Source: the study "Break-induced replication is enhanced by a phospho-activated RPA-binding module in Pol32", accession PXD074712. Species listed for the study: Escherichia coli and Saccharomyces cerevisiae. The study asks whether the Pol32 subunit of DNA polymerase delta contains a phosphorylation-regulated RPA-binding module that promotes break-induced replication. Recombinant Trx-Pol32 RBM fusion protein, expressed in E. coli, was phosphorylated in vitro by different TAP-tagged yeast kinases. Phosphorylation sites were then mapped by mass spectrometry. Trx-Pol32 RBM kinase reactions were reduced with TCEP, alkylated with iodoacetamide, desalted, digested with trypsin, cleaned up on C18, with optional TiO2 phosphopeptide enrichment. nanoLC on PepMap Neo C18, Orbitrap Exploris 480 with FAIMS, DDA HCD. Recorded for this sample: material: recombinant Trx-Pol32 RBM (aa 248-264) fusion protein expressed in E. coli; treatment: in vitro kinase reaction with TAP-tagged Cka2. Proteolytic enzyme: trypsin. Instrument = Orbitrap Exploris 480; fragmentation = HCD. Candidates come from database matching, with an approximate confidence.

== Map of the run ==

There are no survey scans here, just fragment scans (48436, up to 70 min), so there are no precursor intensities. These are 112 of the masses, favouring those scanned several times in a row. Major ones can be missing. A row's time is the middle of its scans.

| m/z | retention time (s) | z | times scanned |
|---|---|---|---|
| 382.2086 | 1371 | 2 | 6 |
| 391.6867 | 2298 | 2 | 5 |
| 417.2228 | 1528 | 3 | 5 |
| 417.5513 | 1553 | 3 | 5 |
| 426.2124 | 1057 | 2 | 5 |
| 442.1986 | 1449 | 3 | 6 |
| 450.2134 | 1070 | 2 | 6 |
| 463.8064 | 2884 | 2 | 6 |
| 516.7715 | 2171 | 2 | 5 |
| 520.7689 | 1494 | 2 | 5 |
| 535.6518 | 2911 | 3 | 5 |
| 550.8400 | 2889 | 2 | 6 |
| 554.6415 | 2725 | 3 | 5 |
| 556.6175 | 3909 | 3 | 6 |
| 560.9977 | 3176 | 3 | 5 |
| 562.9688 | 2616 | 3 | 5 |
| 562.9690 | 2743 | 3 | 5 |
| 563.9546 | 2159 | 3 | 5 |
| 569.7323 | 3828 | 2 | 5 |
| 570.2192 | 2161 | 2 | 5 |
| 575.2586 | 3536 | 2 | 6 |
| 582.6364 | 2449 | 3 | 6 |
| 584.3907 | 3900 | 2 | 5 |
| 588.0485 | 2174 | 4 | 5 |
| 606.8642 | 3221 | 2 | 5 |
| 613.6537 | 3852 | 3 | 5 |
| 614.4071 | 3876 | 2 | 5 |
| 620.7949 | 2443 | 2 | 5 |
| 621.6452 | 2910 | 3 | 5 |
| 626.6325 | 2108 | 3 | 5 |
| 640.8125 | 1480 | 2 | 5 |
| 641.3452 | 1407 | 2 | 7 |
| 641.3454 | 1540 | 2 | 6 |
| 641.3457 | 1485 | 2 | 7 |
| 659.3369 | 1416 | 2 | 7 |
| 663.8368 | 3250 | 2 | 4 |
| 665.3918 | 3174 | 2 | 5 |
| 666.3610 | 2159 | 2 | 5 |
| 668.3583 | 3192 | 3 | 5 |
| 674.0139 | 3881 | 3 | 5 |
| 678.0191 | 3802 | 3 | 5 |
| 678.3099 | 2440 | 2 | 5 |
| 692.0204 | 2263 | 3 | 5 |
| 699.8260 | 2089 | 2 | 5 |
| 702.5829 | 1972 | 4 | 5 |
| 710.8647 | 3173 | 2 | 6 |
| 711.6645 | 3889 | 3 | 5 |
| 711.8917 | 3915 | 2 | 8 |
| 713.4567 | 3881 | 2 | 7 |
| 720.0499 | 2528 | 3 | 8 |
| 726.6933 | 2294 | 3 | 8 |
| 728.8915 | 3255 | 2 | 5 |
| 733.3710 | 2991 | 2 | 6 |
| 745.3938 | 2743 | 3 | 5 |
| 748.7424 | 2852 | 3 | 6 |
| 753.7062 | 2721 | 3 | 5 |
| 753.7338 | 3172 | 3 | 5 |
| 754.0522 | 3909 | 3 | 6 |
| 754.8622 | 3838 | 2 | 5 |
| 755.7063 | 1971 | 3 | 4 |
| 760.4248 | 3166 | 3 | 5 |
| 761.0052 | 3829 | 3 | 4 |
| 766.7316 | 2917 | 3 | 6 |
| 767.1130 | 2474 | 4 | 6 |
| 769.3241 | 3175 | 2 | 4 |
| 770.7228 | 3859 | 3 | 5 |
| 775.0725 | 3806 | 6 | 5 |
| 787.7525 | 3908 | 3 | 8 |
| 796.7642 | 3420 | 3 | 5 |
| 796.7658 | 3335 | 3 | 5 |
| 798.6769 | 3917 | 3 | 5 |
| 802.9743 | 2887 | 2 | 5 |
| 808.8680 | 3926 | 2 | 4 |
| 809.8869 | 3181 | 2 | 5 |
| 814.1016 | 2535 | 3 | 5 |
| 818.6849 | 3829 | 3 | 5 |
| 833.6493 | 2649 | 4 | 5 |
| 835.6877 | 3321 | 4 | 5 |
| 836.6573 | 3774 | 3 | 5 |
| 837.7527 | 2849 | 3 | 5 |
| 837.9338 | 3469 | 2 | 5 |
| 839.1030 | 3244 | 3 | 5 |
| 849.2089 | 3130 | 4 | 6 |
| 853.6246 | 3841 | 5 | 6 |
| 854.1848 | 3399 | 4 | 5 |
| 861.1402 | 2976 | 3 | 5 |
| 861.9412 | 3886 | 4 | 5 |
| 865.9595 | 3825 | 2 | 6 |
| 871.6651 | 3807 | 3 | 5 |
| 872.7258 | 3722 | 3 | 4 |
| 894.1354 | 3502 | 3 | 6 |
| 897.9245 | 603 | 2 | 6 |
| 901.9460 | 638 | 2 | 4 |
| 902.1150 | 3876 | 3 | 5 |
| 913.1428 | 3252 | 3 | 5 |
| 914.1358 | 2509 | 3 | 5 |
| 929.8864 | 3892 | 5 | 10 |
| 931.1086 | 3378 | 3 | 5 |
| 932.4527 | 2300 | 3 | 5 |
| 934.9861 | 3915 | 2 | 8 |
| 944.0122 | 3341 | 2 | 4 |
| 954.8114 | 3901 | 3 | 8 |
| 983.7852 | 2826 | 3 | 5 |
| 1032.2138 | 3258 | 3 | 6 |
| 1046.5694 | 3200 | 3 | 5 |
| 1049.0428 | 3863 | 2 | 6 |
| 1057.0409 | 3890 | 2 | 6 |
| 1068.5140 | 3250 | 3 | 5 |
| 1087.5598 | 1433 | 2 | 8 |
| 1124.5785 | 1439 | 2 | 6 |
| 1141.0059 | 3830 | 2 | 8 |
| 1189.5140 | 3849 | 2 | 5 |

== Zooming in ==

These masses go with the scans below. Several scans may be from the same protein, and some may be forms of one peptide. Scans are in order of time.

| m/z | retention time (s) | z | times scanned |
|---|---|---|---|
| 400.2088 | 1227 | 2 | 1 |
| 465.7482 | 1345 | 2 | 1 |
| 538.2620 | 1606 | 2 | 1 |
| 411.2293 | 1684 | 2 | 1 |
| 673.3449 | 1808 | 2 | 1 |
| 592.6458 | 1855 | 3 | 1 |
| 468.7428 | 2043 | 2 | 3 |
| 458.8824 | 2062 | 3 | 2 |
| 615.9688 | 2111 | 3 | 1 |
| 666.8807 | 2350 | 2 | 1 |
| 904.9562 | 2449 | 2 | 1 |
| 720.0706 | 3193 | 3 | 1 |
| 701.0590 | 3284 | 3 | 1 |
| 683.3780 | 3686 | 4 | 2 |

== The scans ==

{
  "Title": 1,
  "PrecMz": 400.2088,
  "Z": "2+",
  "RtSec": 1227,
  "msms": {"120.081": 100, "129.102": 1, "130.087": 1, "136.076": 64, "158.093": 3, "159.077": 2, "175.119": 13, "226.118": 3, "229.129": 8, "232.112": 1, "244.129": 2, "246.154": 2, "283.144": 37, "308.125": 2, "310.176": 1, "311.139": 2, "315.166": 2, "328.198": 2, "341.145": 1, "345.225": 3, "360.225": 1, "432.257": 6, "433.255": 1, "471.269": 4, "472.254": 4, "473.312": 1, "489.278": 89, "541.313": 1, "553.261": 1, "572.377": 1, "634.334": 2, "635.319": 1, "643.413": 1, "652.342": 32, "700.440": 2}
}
Best candidate: FYGSVAR (0.99)
Peaks accounted for:
Imm-F	120.081
Imm-Y	136.076
y1-NH3	158.093
y1	175.119
int. GSV-H2O	226.118
y2-NH3	229.129
int. GSV	244.129
y2	246.154
a2	283.144
int. YGS	308.125
b2	311.139
int. GSVA	315.166
y3-NH3	328.198
y3	345.225
y4	432.257
y5-H2O	471.269
y5-NH3	472.254
y5	489.278
y6-H2O	634.334
y6-NH3	635.319
y6	652.342

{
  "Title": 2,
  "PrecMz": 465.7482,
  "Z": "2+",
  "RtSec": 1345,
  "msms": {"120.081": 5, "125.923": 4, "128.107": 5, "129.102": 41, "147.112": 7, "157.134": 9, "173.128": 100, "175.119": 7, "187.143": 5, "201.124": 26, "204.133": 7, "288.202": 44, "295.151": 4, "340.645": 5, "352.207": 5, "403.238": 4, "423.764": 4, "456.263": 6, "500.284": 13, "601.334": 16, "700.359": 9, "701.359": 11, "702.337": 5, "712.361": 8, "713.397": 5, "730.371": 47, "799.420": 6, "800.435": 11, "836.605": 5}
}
Best candidate: TVETPDLR (0.99)
Peaks accounted for:
a2	173.128
y1	175.119
b2	201.124
y2	288.202
y4	500.284
y5	601.334
y6-H2O	712.361
y6	730.371

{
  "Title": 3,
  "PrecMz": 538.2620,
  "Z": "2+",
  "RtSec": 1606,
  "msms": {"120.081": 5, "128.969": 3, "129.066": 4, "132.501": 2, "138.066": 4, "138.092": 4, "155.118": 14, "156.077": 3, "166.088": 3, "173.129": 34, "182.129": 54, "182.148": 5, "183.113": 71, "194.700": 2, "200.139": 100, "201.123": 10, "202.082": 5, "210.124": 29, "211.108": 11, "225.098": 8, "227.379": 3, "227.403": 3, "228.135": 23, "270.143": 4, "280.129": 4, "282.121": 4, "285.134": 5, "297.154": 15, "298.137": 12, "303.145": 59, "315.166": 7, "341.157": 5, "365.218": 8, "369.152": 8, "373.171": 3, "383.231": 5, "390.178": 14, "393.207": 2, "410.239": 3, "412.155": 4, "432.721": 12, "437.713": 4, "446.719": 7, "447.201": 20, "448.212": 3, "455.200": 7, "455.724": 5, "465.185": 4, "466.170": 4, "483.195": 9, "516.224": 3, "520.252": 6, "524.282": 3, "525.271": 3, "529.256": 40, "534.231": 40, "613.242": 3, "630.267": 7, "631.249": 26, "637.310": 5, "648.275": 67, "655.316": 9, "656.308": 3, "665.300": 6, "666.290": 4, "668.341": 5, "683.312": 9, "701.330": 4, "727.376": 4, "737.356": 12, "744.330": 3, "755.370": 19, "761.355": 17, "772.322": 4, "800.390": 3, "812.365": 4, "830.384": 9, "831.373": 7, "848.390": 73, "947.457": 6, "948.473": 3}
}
Best candidate: QVSAYQHDK (0.85)
Peaks accounted for:
a2	200.139
b2-H2O	210.124
b2-NH3	211.108
b2	228.135
b3-H2O	297.154
b3-NH3	298.137
b3	315.166
prec-H2O++	529.256
y6-NH3	744.330
y6	761.355
y7-H2O	830.384
y7	848.390
y8	947.457

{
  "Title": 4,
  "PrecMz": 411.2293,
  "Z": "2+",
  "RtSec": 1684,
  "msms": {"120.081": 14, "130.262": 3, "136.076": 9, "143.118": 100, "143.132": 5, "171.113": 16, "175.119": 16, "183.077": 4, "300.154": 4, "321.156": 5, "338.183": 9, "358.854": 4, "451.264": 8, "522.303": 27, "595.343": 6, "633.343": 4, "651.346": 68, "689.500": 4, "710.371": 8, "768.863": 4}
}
Best candidate: GIEALYR (0.99)
Peaks accounted for:
Imm-Y	136.076
a2	143.118
b2	171.113
y1	175.119
b3	300.154
y2-NH3	321.156
y2	338.183
y3	451.264
y4	522.303
y5	651.346

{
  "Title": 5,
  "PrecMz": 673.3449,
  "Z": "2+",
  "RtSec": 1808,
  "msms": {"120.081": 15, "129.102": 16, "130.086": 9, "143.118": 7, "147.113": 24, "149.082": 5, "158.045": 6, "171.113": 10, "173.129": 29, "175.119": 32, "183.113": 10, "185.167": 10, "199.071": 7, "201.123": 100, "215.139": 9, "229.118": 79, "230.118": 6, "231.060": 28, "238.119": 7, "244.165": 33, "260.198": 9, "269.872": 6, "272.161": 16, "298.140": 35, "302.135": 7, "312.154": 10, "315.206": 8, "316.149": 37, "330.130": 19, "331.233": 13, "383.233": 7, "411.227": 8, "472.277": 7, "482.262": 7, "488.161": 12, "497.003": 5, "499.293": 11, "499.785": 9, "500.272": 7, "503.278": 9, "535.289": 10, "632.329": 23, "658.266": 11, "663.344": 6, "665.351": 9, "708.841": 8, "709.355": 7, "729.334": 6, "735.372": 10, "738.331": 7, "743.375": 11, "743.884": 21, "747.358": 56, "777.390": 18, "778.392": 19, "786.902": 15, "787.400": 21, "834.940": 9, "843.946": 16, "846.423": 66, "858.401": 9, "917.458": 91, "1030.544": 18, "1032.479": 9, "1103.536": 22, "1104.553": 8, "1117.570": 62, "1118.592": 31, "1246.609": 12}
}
Best candidate: VESLAVDEGDAIK (0.99)
Peaks accounted for:
y1-H2O	129.102
y1-NH3	130.086
int. AV-CO	143.118
y1	147.113
int. AV	171.113
a2	201.123
b2	229.118
y2	260.198
int. SLA	272.161
b3-H2O	298.140
b3	316.149
y3	331.233
b4-H2O	411.227
a5	472.277
b5-H2O	482.262
b5	500.272
y5	503.278
y6	632.329
y7-H2O	729.334
y7	747.358
y8	846.423
y9	917.458
y10	1030.544
y11	1117.570
y12	1246.609

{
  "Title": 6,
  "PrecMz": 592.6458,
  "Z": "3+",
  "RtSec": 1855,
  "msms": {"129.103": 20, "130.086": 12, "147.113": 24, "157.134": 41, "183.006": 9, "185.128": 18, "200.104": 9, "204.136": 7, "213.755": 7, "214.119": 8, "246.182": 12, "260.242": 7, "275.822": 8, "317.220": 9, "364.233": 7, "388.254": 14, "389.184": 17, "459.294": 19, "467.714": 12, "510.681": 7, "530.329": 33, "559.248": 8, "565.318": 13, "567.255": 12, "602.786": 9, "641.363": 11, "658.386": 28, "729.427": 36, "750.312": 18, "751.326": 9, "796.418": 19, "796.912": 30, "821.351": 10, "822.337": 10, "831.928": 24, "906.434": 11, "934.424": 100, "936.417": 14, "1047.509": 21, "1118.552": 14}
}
Best candidate: LAGYRDEEIAQAAAAVK (0.99)
Peaks accounted for:
y1-H2O	129.103
y1-NH3	130.086
y1	147.113
a2	157.134
b2	185.128
int. AQ	200.104
int. AAA	214.119
y2	246.182
y3	317.220
y4	388.254
y5	459.294
b8++	467.714
y6	530.329
y7-NH3	641.363
y7	658.386
y8	729.427
y15++	796.418
y16++	831.928
a8	906.434
b8	934.424
b9	1047.509
b10	1118.552

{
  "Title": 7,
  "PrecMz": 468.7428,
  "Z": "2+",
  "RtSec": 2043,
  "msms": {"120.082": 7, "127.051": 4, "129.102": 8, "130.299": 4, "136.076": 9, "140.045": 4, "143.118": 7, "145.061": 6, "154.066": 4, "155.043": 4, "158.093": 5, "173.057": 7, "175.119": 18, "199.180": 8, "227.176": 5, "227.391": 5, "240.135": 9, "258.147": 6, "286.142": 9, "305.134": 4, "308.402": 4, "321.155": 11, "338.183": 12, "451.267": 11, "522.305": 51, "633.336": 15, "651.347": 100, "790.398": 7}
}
Against scan 4, this peptide measures about 115.03 Da heavier. The peaks in common include that scan's y1, y2, y3, y4 and y5. Moved by the same mass: scan 4's b2 to 286.142 (b3 here).
Best candidate: DGIEALYR (0.99)
Peaks accounted for:
Imm-Y	136.076
a2	145.061
b2-H2O	155.043
y1-NH3	158.093
b2	173.057
y1	175.119
a3	258.147
b3	286.142
y2-NH3	321.155
y2	338.183
y3	451.267
y4	522.305
y5-H2O	633.336
y5	651.347

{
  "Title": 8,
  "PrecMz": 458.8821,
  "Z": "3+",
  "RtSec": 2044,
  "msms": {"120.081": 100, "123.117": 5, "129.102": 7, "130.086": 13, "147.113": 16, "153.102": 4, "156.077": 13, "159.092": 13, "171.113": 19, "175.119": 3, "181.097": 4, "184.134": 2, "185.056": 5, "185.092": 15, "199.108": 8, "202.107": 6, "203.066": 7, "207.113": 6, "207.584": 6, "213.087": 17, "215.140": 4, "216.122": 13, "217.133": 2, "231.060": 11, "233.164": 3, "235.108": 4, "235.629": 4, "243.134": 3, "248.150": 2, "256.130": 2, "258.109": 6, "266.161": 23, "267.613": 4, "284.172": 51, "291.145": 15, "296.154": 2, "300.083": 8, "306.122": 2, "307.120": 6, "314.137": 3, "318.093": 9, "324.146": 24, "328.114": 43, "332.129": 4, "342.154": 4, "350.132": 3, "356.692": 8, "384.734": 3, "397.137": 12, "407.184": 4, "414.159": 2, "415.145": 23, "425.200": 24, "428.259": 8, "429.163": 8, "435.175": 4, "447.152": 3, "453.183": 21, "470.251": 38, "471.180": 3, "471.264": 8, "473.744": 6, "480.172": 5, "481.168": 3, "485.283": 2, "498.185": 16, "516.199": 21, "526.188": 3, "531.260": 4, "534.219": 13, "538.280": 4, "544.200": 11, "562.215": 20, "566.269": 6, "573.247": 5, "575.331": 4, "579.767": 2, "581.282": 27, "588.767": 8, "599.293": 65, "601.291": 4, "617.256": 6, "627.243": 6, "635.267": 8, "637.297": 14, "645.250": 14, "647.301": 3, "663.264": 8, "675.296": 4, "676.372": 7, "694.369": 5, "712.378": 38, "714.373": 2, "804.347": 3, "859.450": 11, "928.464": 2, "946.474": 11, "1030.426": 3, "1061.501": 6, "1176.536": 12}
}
Best candidate: TPDDSFLEWHK (0.99)
Peaks accounted for:
Imm-F	120.081
y1-H2O	129.102
y1-NH3	130.086
y1	147.113
Imm-W	159.092
a2	171.113
b2-H2O	181.097
int. DS-H2O	185.056
int. PD-CO	185.092
b2	199.108
int. DS	203.066
int. SF-CO	207.113
int. PD	213.087
int. LE-CO	215.140
int. DD	231.060
int. SF	235.108
y3++	235.629
int. LE	243.134
y2-H2O	266.161
y2	284.172
y4-H2O++	291.145
int. DDS-H2O	300.083
b3	314.137
int. DDS	318.093
int. WH	324.146
int. PDD	328.114
int. DSF	350.132
y5++	356.692
int. PDDS	415.145
y10+++	425.200
b4	429.163
y3	470.251
y7++	473.744
b5-H2O	498.185
b5	516.199
y8++	531.260
int. PDDSF	562.215
int. LEWH	566.269
y9-H2O++	579.767
y4-H2O	581.282
y9++	588.767
y4	599.293
a6	635.267
y10++	637.297
b6-H2O	645.250
b6	663.264
int. PDDSFL	675.296
y5-H2O	694.369
y5	712.378
y6	859.450
y7-H2O	928.464
y7	946.474
y8	1061.501
y9	1176.536

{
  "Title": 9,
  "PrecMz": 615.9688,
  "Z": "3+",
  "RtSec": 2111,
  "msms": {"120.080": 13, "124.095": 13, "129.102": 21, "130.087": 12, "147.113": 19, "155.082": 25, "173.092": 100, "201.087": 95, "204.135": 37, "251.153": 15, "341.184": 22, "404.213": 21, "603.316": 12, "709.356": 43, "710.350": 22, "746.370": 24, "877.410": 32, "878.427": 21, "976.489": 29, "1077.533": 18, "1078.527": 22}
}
Best candidate: AELDPDKTVMDNLAEGK (0.99)
Peaks accounted for:
y1-H2O	129.102
y1-NH3	130.087
y1	147.113
a2	173.092
b2	201.087
y2	204.135
int. PDK	341.184
y4	404.213
y11++	603.316
y13++	709.356
y7	746.370
y8	877.410
y9	976.489
y10	1077.533
y10 M+1	1078.527

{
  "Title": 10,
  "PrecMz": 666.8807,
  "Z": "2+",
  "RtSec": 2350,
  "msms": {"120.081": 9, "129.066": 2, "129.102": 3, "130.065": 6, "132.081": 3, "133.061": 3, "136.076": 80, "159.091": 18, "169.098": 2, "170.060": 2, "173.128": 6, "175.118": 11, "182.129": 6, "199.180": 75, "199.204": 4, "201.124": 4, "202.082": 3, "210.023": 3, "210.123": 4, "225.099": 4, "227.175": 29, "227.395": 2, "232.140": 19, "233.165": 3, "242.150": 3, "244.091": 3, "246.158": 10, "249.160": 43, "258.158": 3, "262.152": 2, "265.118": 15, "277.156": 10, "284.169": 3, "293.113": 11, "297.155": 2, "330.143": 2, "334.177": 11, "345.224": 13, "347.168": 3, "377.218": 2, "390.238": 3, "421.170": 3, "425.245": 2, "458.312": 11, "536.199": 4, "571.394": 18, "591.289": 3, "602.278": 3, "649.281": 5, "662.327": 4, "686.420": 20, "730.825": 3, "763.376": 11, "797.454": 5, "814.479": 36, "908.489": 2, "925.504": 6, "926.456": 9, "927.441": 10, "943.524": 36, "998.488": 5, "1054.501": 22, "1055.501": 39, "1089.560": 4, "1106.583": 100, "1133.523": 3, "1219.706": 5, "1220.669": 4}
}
Best candidate: IIYEQDLIVAR (0.99)
Peaks accounted for:
Imm-Y	136.076
y1	175.118
a2	199.180
b2	227.175
int. QD	244.091
y2	246.158
int. YE-CO	265.118
int. YE	293.113
y3	345.224
b3	390.238
int. YEQ	421.170
y4	458.312
int. YEQD	536.199
y5	571.394
y6	686.420
y7-NH3	797.454
y7	814.479
y8-H2O	925.504
y8	943.524
y9-NH3	1089.560
y9	1106.583
Likely co-fragmented peptide: YIGAYTALMDGR (2+, m/z 665.83): y2 232.140, b2 277.156, b3 334.177, y3 347.168, y5 591.289, y6 662.327, y7 763.376, y10 1054.501

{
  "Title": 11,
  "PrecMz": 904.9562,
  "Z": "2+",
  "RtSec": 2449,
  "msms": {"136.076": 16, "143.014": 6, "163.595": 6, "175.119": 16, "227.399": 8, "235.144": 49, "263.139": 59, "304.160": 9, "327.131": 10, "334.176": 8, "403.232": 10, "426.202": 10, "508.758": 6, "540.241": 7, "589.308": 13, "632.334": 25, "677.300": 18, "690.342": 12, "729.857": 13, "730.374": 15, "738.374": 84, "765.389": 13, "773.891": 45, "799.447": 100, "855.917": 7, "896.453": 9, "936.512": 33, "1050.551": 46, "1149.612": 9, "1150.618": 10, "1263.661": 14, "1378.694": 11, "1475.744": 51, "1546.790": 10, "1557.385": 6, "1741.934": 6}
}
Best candidate: VYAPDNVNHPLWVER (0.99)
Peaks accounted for:
Imm-Y	136.076
y1	175.119
a2	235.144
b2	263.139
y2	304.160
int. PDN	327.131
b3	334.176
y3	403.232
int. PDNV	426.202
int. PDNVN	540.241
y4	589.308
y10++	632.334
int. PDNVNH	677.300
y12-NH3++	729.857
y12++	738.374
y13-NH3++	765.389
y13++	773.891
y6	799.447
prec-NH3++	896.453
y7	936.512
y8	1050.551
y9	1149.612
y9 M+1	1150.618
y10	1263.661
y11	1378.694
y12	1475.744
y13	1546.790

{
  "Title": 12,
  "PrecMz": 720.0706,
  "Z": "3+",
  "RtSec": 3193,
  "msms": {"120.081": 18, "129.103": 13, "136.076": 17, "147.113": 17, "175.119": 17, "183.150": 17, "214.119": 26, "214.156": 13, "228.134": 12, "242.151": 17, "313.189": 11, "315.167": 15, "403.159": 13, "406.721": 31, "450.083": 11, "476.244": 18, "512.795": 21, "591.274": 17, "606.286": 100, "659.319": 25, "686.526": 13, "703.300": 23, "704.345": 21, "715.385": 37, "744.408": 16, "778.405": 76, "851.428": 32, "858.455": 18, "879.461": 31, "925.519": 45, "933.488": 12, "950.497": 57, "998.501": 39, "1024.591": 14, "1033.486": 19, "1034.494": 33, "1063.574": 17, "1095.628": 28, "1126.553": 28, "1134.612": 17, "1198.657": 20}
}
Best candidate: KC[Carbamidomethyl]DVVLPLVAIATPIEYTR (0.99)
Peaks accounted for:
Imm-Y	136.076
y1	175.119
b7++	406.721
b9++	512.795
b6	715.385
y6	778.405
y7	879.461
b8	925.519
y8	950.497
b9	1024.591
y9	1063.574
b10	1095.628
y10	1134.612

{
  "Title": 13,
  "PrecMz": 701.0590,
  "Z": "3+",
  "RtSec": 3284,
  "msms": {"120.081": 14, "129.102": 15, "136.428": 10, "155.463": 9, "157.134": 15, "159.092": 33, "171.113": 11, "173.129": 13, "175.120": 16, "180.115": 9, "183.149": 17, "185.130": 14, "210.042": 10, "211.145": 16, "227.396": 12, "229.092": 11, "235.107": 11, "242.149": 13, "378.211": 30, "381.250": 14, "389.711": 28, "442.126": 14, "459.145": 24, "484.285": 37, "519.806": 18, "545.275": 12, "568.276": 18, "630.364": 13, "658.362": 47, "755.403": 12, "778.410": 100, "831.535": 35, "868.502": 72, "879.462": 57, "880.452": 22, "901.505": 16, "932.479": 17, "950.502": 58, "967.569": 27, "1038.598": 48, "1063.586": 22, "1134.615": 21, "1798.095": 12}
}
Relative to scan 12, this peptide measures about 57.03 Da lighter. The peaks in common include scan 12's y1, y6, y7, y8, y9 and y10. Shifted by that mass, divided by the ion's charge: scan 12's b6 to 658.362, b7++ to 378.211, b8 to 868.502, b9 to 967.569, b9++ to 484.285.
Best candidate: KCDVVLPLVAIATPIEYTR (0.99)
Peaks accounted for:
int. AI-CO	157.134
int. VA	171.113
y1	175.120
int. LP-CO	183.149
int. AI	185.130
int. LP	211.145
b7++	378.211
int. PLVA	381.250
y6++	389.711
b9++	484.285
b10++	519.806
b5	545.275
y4	568.276
a6	630.364
b6	658.362
b7	755.403
y6	778.410
b8	868.502
y7	879.462
y8-H2O	932.479
y8	950.502
b9	967.569
b10	1038.598
y9	1063.586
y10	1134.615

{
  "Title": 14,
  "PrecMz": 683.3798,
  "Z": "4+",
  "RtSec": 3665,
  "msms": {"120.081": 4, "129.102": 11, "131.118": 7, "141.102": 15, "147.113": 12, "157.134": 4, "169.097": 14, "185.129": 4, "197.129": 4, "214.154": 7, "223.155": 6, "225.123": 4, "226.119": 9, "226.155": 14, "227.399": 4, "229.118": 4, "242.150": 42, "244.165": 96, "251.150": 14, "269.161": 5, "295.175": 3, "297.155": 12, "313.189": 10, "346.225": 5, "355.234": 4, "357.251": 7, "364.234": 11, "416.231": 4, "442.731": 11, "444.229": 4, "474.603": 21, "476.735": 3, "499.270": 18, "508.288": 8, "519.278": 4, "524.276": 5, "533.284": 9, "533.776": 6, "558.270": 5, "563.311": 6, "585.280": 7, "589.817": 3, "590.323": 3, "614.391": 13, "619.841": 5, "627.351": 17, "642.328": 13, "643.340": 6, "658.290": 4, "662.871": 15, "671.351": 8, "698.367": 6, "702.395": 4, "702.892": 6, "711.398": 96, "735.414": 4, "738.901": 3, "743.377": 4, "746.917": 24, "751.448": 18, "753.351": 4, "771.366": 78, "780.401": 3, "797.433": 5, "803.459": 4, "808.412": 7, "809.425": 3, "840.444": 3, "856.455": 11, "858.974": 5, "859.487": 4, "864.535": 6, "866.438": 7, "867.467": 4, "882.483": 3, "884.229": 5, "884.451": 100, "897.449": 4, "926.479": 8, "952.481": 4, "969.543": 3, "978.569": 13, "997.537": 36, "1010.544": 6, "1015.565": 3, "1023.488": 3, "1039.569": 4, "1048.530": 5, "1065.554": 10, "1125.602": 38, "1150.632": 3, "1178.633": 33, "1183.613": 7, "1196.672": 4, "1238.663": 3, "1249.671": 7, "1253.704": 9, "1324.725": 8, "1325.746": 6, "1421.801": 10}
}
Best candidate: HLIYDEILQLAPAGAFNLHGSLLPK (0.99)
Peaks accounted for:
Imm-F	120.081
y1-H2O	129.102
int. AP-CO	141.102
y1	147.113
int. LA-CO	157.134
int. AP	169.097
int. LA	185.129
int. LQ-CO	214.154
a2	223.155
int. PAG	226.119
y2-H2O	226.155
int. LQ	242.150
y2	244.165
b2	251.150
int. APAG	297.155
int. QLA	313.189
b3-H2O	346.225
int. ILQ	355.234
y3	357.251
b3	364.234
b7++	442.731
y14+++	474.603
b8++	499.270
int. PAGAFN	558.270
b9++	563.311
y11-NH3++	590.323
y6	614.391
b10++	619.841
y12++	627.351
b5	642.328
y13++	662.871
y14-H2O++	702.395
y14-NH3++	702.892
y14++	711.398
y21+++	735.414
a6	743.377
y15++	746.917
y7	751.448
b6-H2O	753.351
b6	771.366
y16++	803.459
a7	856.455
y17-NH3++	858.974
y8	864.535
b7-H2O	866.438
b7	884.451
a8	969.543
y9	978.569
b8	997.537
b9	1125.602
b22-H2O++	1178.633
y11	1196.672
b10	1238.663
y12	1253.704
y13	1324.725
y14	1421.801

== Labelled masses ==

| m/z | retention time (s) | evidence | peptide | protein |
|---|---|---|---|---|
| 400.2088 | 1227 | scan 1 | FYGSVAR | arnA |
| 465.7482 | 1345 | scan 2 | TVETPDLR | ybhG |
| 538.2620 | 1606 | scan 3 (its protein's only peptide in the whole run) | QVSAYQHDK | TES1 (rests on one peptide) |
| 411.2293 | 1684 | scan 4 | GIEALYR | arnA |
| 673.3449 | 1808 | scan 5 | VESLAVDEGDAIK | ybhG |
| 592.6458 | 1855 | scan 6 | LAGYRDEEIAQAAAAVK | ybhG |
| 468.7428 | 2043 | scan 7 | DGIEALYR | arnA |
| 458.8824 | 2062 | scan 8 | TPDDSFLEWHK | arnA |
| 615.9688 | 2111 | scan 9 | AELDPDKTVMDNLAEGK | uup |
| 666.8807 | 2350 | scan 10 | IIYEQDLIVAR | uup |
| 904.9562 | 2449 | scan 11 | VYAPDNVNHPLWVER | arnA |
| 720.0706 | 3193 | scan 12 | KC[Carbamidomethyl]DVVLPLVAIATPIEYTR | arnA |
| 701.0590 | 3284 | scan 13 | KCDVVLPLVAIATPIEYTR | arnA |
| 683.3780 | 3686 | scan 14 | HLIYDEILQLAPAGAFNLHGSLLPK | arnA |

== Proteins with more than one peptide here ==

- Scans 1, 4, 7, 8, 11, 12, 13 and 14: 7 peptides of Bifunctional polymyxin resistance protein ArnA (arnA, P77398). These scans cover residues 41-47, 56-70, 86-110, 202-212, 382-400 and 542-549 of its 660 residues.
- Scans 2, 5 and 6: 3 peptides of UPF0194 membrane protein YbhG (ybhG, Q8X7Y9). These scans cover residues 55-67, 102-118 and 290-297 of its 332 residues.
- Scans 9 and 10: 2 peptides of ATP-binding protein Uup (uup, P43672). These scans cover residues 60-70 and 392-408 of its 635 residues.